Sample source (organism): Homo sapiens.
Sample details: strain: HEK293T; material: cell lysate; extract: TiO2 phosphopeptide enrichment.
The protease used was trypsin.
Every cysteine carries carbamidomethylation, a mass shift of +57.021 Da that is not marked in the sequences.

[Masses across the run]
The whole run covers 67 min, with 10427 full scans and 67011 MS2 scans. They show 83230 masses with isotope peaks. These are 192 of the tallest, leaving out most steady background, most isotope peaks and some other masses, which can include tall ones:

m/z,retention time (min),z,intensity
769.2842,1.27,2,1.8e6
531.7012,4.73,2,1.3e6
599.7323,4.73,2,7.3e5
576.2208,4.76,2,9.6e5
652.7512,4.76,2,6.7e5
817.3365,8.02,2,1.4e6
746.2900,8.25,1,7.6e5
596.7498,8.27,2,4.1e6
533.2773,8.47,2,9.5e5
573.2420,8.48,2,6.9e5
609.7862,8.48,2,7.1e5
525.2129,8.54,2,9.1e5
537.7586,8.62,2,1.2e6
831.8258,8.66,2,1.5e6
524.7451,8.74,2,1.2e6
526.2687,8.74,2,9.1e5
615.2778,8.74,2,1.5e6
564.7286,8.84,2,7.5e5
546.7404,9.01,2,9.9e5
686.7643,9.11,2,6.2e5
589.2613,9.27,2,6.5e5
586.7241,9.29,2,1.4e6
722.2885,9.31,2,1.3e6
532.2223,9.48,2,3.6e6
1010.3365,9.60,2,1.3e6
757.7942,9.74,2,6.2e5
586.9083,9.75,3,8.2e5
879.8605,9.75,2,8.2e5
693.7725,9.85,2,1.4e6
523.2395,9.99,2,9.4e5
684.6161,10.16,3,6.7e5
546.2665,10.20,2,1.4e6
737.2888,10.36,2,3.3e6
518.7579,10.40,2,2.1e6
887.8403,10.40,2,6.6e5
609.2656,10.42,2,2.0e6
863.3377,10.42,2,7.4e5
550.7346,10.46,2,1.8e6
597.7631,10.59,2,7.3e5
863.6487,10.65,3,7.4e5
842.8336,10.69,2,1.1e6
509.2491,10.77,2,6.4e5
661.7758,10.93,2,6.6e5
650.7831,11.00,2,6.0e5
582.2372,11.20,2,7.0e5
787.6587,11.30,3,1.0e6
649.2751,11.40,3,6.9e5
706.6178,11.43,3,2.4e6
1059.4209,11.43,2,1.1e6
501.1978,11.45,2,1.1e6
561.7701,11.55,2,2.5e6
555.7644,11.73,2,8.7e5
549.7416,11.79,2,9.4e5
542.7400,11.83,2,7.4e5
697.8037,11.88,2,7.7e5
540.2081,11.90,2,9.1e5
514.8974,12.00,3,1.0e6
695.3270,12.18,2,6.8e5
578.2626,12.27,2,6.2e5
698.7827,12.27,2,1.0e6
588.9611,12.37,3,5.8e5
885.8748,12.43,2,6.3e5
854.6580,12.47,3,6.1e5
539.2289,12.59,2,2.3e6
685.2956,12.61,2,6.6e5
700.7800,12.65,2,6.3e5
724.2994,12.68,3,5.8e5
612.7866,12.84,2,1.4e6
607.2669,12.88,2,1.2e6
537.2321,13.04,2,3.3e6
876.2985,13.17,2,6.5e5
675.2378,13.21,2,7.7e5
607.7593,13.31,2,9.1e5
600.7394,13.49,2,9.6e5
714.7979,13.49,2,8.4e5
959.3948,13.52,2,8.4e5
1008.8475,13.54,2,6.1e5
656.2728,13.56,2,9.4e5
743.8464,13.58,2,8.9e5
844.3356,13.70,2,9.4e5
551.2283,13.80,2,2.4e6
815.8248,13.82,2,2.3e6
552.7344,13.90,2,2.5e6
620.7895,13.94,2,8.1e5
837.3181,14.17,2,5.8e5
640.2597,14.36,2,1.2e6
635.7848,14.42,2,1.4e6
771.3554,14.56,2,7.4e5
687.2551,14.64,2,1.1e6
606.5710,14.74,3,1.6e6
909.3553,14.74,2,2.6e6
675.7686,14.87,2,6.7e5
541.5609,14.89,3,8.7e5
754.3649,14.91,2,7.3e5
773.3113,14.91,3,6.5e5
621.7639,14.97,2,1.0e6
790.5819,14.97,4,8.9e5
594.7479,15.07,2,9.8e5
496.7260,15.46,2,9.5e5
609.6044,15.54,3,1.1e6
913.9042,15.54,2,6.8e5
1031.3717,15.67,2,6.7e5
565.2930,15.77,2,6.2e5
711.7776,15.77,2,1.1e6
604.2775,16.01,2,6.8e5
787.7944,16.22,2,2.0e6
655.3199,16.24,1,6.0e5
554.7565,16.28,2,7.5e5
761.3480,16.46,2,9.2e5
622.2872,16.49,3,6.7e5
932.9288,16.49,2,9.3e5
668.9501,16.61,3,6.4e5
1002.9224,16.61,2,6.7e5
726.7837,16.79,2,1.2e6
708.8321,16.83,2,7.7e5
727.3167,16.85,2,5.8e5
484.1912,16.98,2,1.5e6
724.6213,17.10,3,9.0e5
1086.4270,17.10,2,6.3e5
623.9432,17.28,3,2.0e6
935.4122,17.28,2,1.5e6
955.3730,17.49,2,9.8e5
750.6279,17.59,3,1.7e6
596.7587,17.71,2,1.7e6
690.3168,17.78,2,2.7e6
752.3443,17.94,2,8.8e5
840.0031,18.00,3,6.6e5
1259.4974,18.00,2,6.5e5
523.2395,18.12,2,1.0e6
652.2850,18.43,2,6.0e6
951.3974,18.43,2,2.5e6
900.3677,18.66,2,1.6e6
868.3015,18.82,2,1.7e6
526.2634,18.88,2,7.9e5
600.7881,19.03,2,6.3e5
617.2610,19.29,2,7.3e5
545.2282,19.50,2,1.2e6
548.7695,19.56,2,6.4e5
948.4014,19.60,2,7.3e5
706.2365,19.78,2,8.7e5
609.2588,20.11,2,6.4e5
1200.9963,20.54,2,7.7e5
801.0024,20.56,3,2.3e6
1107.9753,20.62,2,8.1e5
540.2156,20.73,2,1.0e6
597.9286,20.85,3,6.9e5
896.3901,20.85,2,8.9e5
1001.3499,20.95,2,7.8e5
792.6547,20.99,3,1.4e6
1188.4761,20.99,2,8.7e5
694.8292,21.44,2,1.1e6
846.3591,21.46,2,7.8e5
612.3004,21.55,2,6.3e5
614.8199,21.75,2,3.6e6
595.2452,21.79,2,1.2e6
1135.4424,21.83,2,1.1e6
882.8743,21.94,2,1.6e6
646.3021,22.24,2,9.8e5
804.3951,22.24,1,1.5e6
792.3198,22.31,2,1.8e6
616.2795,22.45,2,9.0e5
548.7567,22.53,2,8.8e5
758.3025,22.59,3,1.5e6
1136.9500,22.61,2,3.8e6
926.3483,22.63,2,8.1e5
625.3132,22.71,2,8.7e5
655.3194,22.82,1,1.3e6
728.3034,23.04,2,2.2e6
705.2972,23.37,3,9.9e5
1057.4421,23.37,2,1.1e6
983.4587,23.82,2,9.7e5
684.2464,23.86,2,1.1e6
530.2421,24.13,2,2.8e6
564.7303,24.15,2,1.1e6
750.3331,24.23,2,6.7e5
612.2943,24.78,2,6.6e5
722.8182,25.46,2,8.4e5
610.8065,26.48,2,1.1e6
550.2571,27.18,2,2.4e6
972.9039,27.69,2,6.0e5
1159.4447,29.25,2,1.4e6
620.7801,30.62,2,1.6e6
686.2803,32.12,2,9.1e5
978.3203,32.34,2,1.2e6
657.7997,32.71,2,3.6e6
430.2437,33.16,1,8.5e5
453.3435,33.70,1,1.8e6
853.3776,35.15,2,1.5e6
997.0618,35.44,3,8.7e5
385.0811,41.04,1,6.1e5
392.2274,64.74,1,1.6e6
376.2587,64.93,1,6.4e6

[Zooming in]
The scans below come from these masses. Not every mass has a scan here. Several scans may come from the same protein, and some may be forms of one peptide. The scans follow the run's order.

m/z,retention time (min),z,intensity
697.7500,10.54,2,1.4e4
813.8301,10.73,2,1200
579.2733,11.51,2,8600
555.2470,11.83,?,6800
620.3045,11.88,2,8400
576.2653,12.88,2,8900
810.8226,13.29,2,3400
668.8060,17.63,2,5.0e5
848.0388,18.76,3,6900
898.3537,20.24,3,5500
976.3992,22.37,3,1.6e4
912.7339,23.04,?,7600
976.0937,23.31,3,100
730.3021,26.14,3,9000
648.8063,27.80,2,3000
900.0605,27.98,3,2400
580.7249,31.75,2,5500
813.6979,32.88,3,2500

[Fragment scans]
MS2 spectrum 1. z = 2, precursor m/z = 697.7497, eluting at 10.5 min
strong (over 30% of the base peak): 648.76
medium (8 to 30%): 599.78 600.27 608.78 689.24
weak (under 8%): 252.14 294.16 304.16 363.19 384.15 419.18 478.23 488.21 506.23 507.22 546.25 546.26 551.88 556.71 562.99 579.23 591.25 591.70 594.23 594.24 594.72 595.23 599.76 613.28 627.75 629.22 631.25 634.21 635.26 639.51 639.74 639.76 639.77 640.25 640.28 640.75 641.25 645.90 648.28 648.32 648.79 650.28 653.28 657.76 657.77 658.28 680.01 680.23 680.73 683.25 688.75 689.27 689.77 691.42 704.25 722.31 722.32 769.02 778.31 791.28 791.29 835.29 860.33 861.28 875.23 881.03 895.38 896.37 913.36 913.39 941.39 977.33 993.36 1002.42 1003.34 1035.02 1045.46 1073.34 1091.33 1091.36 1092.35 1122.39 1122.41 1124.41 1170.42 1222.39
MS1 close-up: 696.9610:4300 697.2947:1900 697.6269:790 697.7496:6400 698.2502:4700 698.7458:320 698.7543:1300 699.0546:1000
Interpreted peaks:
- b2, 294.16
- y2, 304.16
- b3-H3PO4, 363.19
- y3, 419.18
- y4-H2O, 488.21
- y4, 506.23
- y9 2+, 629.22
- y5-H2O, 635.26
- parent-H3PO4 2+, 648.76
- y5, 653.28
- parent-H2O 2+, 688.75
- parent-NH3 2+, 689.24
- y6-H3PO4, 722.31
- b6-H3PO4, 791.29
- b8-H3PO4, 993.36
- y8-H3PO4, 1003.34
- b8-H2O, 1073.34
- b8, 1091.33
- b9-H3PO4, 1122.39
Best hit: HRS(+79.97)NS(+79.97)FSDER [85%]; else HRS(+79.97)NSFS(+79.97)DER [15%]
The peaks do not settle the modification site.
Protein: Neuroblast differentiation-associated protein AHNAK (AHNAK, Q09666)

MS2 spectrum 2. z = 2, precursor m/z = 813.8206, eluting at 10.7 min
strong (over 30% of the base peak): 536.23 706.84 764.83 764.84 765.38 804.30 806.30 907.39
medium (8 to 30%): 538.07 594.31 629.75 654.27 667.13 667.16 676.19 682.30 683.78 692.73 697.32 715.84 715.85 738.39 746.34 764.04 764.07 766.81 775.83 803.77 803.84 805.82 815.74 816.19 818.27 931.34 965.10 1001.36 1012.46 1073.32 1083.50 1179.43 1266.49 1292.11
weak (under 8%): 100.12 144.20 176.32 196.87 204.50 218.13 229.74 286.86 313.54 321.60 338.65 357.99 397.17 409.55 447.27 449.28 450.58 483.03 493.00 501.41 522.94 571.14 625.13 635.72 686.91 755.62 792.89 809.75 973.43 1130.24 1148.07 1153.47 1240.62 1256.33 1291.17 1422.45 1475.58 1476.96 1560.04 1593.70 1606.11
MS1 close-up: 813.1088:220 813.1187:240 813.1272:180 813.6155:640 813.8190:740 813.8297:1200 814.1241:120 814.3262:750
Interpreted peaks:
- y12-H3PO4 2+, 594.31
- b9-H3PO4, 746.34
- parent-H3PO4 2+, 764.83
- y8-H2O, 907.39
- b10, 931.34
- y9, 1012.46
Best hit: S(+79.97)SSVSSSAASS(+79.97)PERK [40%]; else S(+79.97)SSVSSSAAS(+79.97)SPERK [15%]; else S(+79.97)SSVS(+79.97)SSAASSPERK [5%]; else S(+79.97)SSVSSS(+79.97)AASSPERK [5%]
The peaks do not settle the modification site.
Protein: PH-interacting protein (PHIP, Q8WWQ0), if the peptide is right

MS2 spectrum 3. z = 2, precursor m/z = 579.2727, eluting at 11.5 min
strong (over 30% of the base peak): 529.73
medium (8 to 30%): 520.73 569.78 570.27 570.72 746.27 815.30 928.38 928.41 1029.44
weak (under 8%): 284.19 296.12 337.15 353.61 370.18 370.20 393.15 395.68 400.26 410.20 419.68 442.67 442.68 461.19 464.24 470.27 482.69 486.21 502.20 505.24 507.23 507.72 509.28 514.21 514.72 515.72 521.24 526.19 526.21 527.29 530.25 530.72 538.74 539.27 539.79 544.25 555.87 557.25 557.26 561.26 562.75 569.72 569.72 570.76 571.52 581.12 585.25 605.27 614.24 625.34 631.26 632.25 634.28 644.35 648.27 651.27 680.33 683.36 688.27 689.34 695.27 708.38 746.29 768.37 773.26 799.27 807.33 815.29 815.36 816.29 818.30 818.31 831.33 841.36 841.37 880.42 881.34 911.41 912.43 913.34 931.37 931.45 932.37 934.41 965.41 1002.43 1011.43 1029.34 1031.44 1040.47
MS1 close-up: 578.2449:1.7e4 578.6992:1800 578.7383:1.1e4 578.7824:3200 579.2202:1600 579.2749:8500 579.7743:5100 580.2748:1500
Interpreted peaks:
- y4, 470.27
- y5-H2O, 509.28
- y5, 527.29
- parent-H2O 2+, 570.27
- parent-NH3 2+, 570.76
- b5, 631.26
- b6, 688.27
- y7, 841.36
- y8, 928.38
- b9-H2O, 965.41
- y9-H2O, 1011.43
- y9, 1029.44
Best hit: KTSAY(+79.97)GPPTR [90%]
Protein: WW domain-binding protein 11 (WBP11, Q9Y2W2)

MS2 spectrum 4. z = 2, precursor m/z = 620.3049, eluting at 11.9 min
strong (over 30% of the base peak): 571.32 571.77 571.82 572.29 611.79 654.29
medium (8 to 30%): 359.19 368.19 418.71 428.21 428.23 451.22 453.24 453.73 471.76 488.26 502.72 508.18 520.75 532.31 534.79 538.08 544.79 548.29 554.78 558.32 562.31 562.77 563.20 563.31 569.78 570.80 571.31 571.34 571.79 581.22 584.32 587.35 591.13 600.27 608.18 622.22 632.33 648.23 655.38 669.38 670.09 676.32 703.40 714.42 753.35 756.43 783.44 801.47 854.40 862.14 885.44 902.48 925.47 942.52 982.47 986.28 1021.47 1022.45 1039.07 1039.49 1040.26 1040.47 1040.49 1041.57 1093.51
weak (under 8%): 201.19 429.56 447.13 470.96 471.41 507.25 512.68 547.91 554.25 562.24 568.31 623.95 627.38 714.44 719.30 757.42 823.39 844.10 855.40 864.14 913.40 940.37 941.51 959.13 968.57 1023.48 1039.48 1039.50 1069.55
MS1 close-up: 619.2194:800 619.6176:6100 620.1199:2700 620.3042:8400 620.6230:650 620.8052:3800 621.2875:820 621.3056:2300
Interpreted peaks:
- y3, 359.19
- b4-H2O, 368.19
- y7-H2O 2+, 418.71
- y4-H3PO4, 428.21
- y4-H2O, 508.18
- b6-H2O, 568.31
- y10 2+, 569.78
- parent-H3PO4 2+, 571.32
- parent-NH3 2+, 611.79
- y5, 654.29
- y6-H3PO4, 655.38
- b7, 714.42
- y6, 753.35
- y7-H3PO4, 756.43
- b8-H3PO4, 783.44
- y7, 854.40
- y9-H3PO4, 941.51
- y8, 982.47
- y9-H2O, 1021.47
- y9-NH3, 1022.45
- y9, 1039.49
- b10, 1093.51
Best hit: TVGQTVKS(+79.97)PDK [99%]
Protein: KATNB1-like protein 1 (KATNBL1, Q9H079)

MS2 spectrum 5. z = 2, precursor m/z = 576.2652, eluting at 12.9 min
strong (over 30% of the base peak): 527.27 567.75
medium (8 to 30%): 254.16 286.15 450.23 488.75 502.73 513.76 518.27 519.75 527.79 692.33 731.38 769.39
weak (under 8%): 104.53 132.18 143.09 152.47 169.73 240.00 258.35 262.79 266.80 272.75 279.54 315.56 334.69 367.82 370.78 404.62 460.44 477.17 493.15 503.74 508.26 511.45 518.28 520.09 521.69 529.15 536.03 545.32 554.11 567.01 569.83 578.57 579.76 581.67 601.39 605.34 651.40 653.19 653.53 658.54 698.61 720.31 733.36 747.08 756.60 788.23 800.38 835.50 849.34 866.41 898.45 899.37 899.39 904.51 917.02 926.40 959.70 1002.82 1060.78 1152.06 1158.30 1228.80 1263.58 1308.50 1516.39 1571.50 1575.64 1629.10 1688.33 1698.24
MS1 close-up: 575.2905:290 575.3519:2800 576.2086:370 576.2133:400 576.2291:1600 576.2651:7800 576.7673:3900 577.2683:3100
Interpreted peaks:
- b2, 254.16
- y2-NH3, 286.15
- parent-H3PO4 2+, 527.27
- parent-NH3 2+, 567.75
- b6, 720.31
- y6, 731.38
- y7-H3PO4, 800.38
- b7, 849.34
Best hit: RPS(+79.97)GELEQR [95%]
Protein: Outer dynein arm-docking complex subunit 4 (ODAD4, Q96NG3)

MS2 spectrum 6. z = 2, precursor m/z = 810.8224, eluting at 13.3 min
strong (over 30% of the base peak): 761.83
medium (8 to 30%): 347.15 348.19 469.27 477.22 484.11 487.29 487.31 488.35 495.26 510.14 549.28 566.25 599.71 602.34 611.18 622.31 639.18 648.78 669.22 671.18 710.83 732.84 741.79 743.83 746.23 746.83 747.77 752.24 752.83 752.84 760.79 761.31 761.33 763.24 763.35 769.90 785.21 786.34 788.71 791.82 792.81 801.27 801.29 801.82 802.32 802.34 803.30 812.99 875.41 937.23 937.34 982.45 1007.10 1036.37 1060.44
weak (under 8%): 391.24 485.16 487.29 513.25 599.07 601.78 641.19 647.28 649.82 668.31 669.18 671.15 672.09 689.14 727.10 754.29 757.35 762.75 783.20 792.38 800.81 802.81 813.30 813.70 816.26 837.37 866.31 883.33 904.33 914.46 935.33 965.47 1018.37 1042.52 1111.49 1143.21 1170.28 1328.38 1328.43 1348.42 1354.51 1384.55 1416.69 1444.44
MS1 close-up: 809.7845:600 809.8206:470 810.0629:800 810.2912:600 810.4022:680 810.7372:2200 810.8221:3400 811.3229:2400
Interpreted peaks:
- y4-H2O, 469.27
- y4, 487.29
- b3, 510.14
- a4, 611.18
- b4, 639.18
- y5, 668.31
- parent-H3PO4 2+, 761.83
- parent-H2O 2+, 801.82
- parent-NH3 2+, 802.32
- b6, 866.31
- b7-H2O, 935.33
- y8, 982.45
- b8-H3PO4, 1036.37
- y9, 1111.49
- b10-H2O, 1328.43
- y10, 1354.51
Best hit: HEY(+79.97)ELNST(+79.97)PDKK [85%]; else HEY(+79.97)ELNS(+79.97)TPDKK [15%]
The peaks do not settle the modification site.
Protein: Protein TASOR (TASOR, Q9UK61)

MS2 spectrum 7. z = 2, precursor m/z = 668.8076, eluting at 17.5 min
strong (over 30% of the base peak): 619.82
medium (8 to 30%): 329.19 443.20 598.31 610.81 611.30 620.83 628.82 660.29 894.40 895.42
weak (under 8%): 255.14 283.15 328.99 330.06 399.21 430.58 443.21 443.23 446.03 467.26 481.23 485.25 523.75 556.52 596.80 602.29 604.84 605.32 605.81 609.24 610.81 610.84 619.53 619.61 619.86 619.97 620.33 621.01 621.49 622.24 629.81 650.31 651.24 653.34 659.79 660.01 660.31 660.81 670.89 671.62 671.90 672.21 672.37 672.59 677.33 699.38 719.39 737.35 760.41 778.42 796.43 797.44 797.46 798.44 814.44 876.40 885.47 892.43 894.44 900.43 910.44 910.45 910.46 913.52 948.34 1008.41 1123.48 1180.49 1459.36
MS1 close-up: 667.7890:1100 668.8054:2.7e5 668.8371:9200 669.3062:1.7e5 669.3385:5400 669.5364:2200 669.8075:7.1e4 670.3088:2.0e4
Interpreted peaks:
- y3, 329.19
- b4, 443.20
- parent-H3PO4 2+, 619.82
- b6, 653.34
- parent-H2O 2+, 659.79
- parent-NH3 2+, 660.29
- y7-H3PO4, 699.38
- b7-NH3, 737.35
- y8-H3PO4, 796.43
- y8-H2O, 876.40
- y8, 894.40
- b9-H3PO4, 910.44
- b9, 1008.41
- y10, 1123.48
- y11, 1180.49
Best hit: RGNDPLTSS(+79.97)PGR [80%]; else RGNDPLTS(+79.97)SPGR [20%]
The peaks do not settle the modification site.
Protein: DNA replication licensing factor MCM2 (MCM2, P49736)

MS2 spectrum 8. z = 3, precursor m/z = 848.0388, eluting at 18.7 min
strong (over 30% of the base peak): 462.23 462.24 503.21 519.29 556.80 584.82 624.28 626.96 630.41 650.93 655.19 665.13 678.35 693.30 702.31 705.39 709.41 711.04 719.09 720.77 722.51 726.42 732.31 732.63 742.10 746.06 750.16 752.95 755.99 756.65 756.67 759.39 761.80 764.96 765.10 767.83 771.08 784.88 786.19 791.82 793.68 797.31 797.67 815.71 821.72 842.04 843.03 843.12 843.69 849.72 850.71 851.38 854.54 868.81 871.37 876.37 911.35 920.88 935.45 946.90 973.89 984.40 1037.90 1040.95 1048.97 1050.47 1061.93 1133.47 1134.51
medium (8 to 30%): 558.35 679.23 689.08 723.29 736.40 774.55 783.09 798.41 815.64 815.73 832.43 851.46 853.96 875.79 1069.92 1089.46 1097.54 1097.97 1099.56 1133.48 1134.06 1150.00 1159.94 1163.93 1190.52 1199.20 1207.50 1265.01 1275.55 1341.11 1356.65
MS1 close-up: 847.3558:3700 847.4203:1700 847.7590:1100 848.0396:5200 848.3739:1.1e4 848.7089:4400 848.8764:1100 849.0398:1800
Interpreted peaks:
- b4, 462.23
- y6, 693.30
- y13 2+, 723.29
- y19 3+, 732.31
- y20 3+, 755.99
- b14 2+, 784.88
- y14 2+, 791.82
- b7, 832.43
- parent-H2O 3+, 842.04
- y8-H3PO4, 876.37
- y16-NH3 2+, 911.35
- y17 2+, 984.40
- y18 2+, 1040.95
- b19-H3PO4 2+, 1048.97
- b19-NH3 2+, 1089.46
- b9, 1097.54
- b19 2+, 1097.97
- y20 2+, 1133.48
Best hit: YLANIEQQHGNSGRNS(+79.97)ESESNK [60%]; else YLANIEQQHGNSGRNSES(+79.97)ESNK [15%]; else YLANIEQQHGNS(+79.97)GRNSESESNK [10%]; else YLANIEQQHGNSGRNSESES(+79.97)NK [5%]
The peaks do not settle the modification site.
Protein: Nuclear pore complex protein Nup50 (NUP50, Q9UKX7)

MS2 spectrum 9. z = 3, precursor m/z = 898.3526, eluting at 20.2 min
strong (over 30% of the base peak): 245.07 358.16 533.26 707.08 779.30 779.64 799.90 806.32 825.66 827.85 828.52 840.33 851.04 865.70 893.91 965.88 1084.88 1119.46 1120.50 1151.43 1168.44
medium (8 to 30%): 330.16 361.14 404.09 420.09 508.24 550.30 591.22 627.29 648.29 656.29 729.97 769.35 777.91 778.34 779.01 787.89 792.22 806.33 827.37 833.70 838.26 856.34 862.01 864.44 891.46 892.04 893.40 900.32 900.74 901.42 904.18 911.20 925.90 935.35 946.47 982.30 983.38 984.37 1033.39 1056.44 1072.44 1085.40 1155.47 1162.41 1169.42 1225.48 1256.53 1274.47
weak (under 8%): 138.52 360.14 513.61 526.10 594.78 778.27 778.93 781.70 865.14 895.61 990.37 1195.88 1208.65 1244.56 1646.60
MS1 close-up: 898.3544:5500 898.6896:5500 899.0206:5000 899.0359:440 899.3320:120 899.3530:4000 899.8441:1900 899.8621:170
Interpreted peaks:
- b2, 245.07
- a3, 330.16
- b3, 358.16
- TEE internal, 360.14
- b5-H2O, 508.24
- y5, 533.26
- y11-H3PO4 2+, 591.22
- y6, 648.29
- b7, 769.35
- y21 3+, 779.30
- parent-H3PO4 3+, 865.70
- y9, 983.38
- b10, 1056.44
- y21-H3PO4 2+, 1119.46
- y21 2+, 1168.44
Best hit: EDLPAENGETKTEES(+79.97)PAS(+79.97)DEAGEK [85%]
Protein: Non-histone chromosomal protein HMG-14 (HMGN1, P05114)

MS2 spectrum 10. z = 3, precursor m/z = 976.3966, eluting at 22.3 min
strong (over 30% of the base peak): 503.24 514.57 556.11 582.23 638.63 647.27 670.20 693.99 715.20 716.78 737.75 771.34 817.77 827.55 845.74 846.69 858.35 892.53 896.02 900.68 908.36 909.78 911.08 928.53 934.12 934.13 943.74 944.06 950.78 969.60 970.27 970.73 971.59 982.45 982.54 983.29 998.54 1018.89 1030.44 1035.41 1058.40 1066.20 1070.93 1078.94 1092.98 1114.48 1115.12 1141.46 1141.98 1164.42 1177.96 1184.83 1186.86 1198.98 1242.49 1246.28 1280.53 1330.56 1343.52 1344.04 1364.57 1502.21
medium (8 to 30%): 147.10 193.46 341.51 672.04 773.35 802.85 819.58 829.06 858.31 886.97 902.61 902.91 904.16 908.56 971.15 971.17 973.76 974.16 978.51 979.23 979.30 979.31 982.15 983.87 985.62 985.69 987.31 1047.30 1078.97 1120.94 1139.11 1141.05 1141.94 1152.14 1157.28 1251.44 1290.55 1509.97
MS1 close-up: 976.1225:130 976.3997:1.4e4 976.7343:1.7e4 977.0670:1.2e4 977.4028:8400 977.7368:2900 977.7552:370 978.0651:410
Interpreted peaks:
- y10 2+, 647.27
- b8, 858.35
- y24 3+, 896.02
- parent-H3PO4 3+, 943.74
- parent-NH3 3+, 970.73
- b20-H3PO4 2+, 1030.44
- y18 2+, 1035.41
- b20-NH3 2+, 1070.93
- b21-H3PO4 2+, 1078.97
- y20 2+, 1141.46
- y21 2+, 1198.98
- y22 2+, 1242.49
- y24 2+, 1343.52
Best hit: LQDSSDPDTGSEEEGSSRLS(+79.97)PPHS(+79.97)PR [50%]; else LQDSSDPDTGSEEEGSS(+79.97)RLSPPHS(+79.97)PR [5%]; else LQDSSDPDTGSEEEGSS(+79.97)RLS(+79.97)PPHSPR [5%]; else LQDSSDPDTGSEEEGS(+79.97)SRLSPPHS(+79.97)PR [5%]
The peaks do not settle the modification site.
Protein: Rho guanine nucleotide exchange factor 2 (ARHGEF2, Q92974), if the peptide is right

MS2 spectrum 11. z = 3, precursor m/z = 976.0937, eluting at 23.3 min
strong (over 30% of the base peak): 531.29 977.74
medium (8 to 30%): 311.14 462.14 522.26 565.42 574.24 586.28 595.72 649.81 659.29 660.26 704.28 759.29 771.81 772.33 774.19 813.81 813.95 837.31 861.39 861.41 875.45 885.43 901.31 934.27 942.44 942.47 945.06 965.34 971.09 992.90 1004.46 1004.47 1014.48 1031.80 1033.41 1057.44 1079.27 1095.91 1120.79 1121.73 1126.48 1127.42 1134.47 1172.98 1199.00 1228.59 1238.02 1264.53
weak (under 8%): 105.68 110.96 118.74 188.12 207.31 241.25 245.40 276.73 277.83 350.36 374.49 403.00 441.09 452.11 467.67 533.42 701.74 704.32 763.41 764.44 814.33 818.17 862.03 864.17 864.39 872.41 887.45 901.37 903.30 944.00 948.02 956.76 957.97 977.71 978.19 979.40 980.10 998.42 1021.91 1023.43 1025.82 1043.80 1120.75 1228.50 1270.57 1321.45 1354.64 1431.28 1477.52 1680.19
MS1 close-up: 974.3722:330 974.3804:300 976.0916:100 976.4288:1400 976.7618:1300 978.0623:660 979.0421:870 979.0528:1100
Interpreted peaks:
- y10 2+, 522.26
- y5, 531.29
- y11 2+, 586.28
- y13-NH3 2+, 649.81
- y8, 885.43
- b7, 901.31
- y9, 942.47
- y21-H2O 2+, 1004.47
- y22-NH3 2+, 1126.48
- y12, 1228.59
Best hit: VTEAPCY(+79.97)PGAPSTEASGQTGPQEPTSAR [80%]
Protein: Alpha-taxilin (TXLNA, P40222), if the peptide is right

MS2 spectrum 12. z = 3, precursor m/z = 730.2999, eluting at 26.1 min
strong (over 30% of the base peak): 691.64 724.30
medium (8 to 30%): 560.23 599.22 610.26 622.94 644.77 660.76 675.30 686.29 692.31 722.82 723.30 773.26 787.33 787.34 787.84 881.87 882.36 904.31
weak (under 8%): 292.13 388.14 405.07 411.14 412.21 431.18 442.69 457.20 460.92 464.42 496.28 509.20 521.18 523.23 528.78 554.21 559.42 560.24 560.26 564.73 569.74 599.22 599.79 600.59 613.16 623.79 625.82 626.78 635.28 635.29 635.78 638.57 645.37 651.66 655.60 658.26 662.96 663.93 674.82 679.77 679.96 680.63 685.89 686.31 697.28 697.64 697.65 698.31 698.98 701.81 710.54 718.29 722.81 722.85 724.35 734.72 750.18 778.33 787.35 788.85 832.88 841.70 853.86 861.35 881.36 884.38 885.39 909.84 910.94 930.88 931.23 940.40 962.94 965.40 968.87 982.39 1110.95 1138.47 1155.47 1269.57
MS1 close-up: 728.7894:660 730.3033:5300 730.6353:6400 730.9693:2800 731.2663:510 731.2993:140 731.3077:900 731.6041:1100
Interpreted peaks:
- b4-NH3, 411.14
- b8-NH3 2+, 442.69
- y8 2+, 509.20
- y5-H3PO4, 560.26
- b6-NH3, 599.22
- y11 2+, 644.77
- y5, 658.26
- y6-H3PO4, 675.30
- parent-H3PO4 3+, 697.64
- y12 2+, 722.81
- parent-H2O 3+, 724.30
- y6, 773.26
- y13-H2O 2+, 778.33
- y13 2+, 787.33
- y15 2+, 881.36
- y7, 904.31
- y17 2+, 982.39
- b11-NH3, 1155.47
Best hit: QPSDGMERPSSLMDSS(+79.97)QEK [50%]; else QPSDGMERPSSLMDS(+79.97)SQEK [45%]
The peaks do not settle the modification site.
Protein: Regulation of nuclear pre-mRNA domain-containing protein 2 (RPRD2, Q5VT52)

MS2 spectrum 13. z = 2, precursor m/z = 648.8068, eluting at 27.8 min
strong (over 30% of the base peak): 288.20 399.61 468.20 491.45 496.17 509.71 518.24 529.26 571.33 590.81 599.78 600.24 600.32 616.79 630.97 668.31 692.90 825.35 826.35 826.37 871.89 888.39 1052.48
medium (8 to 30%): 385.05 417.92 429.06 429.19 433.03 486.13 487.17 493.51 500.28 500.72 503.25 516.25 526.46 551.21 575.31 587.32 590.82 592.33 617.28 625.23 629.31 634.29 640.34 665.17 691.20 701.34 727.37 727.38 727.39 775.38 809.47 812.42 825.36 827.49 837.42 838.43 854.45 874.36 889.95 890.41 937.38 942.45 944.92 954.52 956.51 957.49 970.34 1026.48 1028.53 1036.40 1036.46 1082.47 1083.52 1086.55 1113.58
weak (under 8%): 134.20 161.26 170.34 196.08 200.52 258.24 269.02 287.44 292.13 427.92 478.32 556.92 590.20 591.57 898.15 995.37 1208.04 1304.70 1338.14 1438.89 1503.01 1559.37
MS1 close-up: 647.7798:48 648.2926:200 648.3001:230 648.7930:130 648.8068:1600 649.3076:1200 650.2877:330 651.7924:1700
Interpreted peaks:
- y2, 288.20
- y8-H2O 2+, 468.20
- y4, 500.28
- y9-NH3 2+, 518.24
- y6-H3PO4, 640.34
- y7-H3PO4, 727.38
- y7, 825.35
- y9-H3PO4, 954.52
- y9, 1052.48
Best hit: IMVQSAS(+79.97)PDIR [50%]; else IMVQS(+79.97)ASPDIR [40%]
The peaks do not settle the modification site.
Protein: Kinesin-like protein KIF13B (KIF13B, Q9NQT8)

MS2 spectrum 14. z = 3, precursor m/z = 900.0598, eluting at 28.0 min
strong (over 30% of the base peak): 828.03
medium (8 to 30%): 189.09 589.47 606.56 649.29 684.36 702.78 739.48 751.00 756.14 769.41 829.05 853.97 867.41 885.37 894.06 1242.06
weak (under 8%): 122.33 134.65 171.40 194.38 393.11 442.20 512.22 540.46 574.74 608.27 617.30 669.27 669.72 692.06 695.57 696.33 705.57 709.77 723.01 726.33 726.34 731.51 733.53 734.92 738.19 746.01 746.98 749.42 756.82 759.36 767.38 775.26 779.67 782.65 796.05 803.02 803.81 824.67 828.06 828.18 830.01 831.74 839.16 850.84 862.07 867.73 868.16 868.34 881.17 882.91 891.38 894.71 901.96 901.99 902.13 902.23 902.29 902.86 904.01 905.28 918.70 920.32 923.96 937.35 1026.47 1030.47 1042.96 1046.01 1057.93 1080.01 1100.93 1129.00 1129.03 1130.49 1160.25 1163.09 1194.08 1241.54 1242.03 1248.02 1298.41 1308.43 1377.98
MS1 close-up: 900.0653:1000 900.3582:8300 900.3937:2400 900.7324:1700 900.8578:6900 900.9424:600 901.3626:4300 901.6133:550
Interpreted peaks:
- a2, 189.09
- b4, 442.20
- b6-H2O, 608.27
- y7, 867.41
- parent-H2O 3+, 894.06
- y20-H3PO4 2+, 1080.01
- y20 2+, 1129.00
- y22 2+, 1241.54
- b22 2+, 1248.02
Best hit: SEPQSPTEELSEAETESKPQT(+79.97)EGK [30%]; else SEPQS(+79.97)PTEELSEAETESKPQTEGK [10%]; else SEPQSPTEELSEAETES(+79.97)KPQTEGK [10%]
The peaks do not settle the modification site.
Protein: Sorting nexin-19 (SNX19, Q92543), if the peptide is right

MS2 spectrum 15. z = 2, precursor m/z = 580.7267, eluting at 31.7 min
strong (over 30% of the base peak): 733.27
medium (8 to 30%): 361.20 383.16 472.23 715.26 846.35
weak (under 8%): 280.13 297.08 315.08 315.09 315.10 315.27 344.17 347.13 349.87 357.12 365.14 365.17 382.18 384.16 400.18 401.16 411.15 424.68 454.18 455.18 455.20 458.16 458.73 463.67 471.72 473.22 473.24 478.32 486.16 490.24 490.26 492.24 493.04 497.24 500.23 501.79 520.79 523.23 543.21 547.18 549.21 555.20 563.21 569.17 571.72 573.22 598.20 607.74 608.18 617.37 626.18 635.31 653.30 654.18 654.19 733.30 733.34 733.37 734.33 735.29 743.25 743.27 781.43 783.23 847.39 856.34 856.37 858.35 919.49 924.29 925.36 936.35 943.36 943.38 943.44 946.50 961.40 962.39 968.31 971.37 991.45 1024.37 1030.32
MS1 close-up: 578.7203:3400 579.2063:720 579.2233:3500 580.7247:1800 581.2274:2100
Interpreted peaks: no assignments
Best hit: unassigned

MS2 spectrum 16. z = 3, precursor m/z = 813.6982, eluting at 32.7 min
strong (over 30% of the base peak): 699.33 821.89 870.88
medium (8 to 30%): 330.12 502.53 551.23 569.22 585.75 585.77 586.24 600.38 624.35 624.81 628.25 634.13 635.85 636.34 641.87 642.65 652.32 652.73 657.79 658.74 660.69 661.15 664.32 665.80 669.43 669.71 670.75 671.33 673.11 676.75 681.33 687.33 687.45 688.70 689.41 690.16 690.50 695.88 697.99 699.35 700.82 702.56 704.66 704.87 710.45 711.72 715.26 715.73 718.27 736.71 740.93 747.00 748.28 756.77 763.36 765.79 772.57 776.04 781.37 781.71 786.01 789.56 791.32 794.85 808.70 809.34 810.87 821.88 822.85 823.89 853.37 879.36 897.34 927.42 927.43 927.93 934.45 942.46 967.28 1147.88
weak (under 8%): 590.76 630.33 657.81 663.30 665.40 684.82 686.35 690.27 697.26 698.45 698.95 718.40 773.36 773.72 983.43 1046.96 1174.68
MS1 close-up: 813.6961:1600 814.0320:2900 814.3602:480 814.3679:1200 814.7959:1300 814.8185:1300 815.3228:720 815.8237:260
Interpreted peaks:
- b3, 330.12
- b5-NH3, 569.22
- b5, 586.24
- a6, 671.33
- b6, 699.33
- y19 3+, 747.00
- y14-H3PO4 2+, 773.36
- y6, 791.32
- y15-H3PO4 2+, 821.89
- y15 2+, 870.88
- y16 2+, 927.42
- y17-H3PO4 2+, 942.46
- y18-NH3 2+, 1046.96
Best hit: AEEQQLPPPLSPPS(+79.97)PST(+79.97)PNHR [25%]; else AEEQQLPPPLS(+79.97)PPSPST(+79.97)PNHR [15%]; else AEEQQLPPPLSPPS(+79.97)PS(+79.97)TPNHR [15%]; else AEEQQLPPPLS(+79.97)PPS(+79.97)PSTPNHR [10%]
The peaks do not settle the modification site.
Protein: Myosin phosphatase Rho-interacting protein (MPRIP, Q6WCQ1), if the peptide is right

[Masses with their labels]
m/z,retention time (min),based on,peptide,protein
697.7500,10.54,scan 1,HRS(+79.97)NS(+79.97)FSDER (site uncertain),AHNAK
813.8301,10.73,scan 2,S(+79.97)SSVSSSAASS(+79.97)PERK (only a guess),"PHIP, if the peptide is right"
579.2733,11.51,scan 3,KTSAY(+79.97)GPPTR,WBP11
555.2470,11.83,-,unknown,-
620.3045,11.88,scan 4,TVGQTVKS(+79.97)PDK,KATNBL1
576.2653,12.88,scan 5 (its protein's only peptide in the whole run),RPS(+79.97)GELEQR,ODAD4 (rests on one peptide)
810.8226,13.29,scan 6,HEY(+79.97)ELNST(+79.97)PDKK (site uncertain),TASOR
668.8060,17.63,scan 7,RGNDPLTSS(+79.97)PGR (site uncertain),MCM2
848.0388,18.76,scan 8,YLANIEQQHGNSGRNS(+79.97)ESESNK (site uncertain),NUP50
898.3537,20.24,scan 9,EDLPAENGETKTEES(+79.97)PAS(+79.97)DEAGEK,HMGN1
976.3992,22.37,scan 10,LQDSSDPDTGSEEEGSSRLS(+79.97)PPHS(+79.97)PR (uncertain),"ARHGEF2, if the peptide is right"
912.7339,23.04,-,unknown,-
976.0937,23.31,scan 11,VTEAPCY(+79.97)PGAPSTEASGQTGPQEPTSAR (uncertain),"TXLNA, if the peptide is right"
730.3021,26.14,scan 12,QPSDGMERPSSLMDSS(+79.97)QEK (site uncertain),RPRD2
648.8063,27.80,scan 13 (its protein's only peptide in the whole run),IMVQSAS(+79.97)PDIR (site uncertain),KIF13B (rests on one peptide)
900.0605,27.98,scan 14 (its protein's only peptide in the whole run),SEPQSPTEELSEAETESKPQT(+79.97)EGK (only a guess),"SNX19, if the peptide is right (rests on one peptide)"
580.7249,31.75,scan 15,unknown,-
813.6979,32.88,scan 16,AEEQQLPPPLSPPS(+79.97)PST(+79.97)PNHR (only a guess),"MPRIP, if the peptide is right"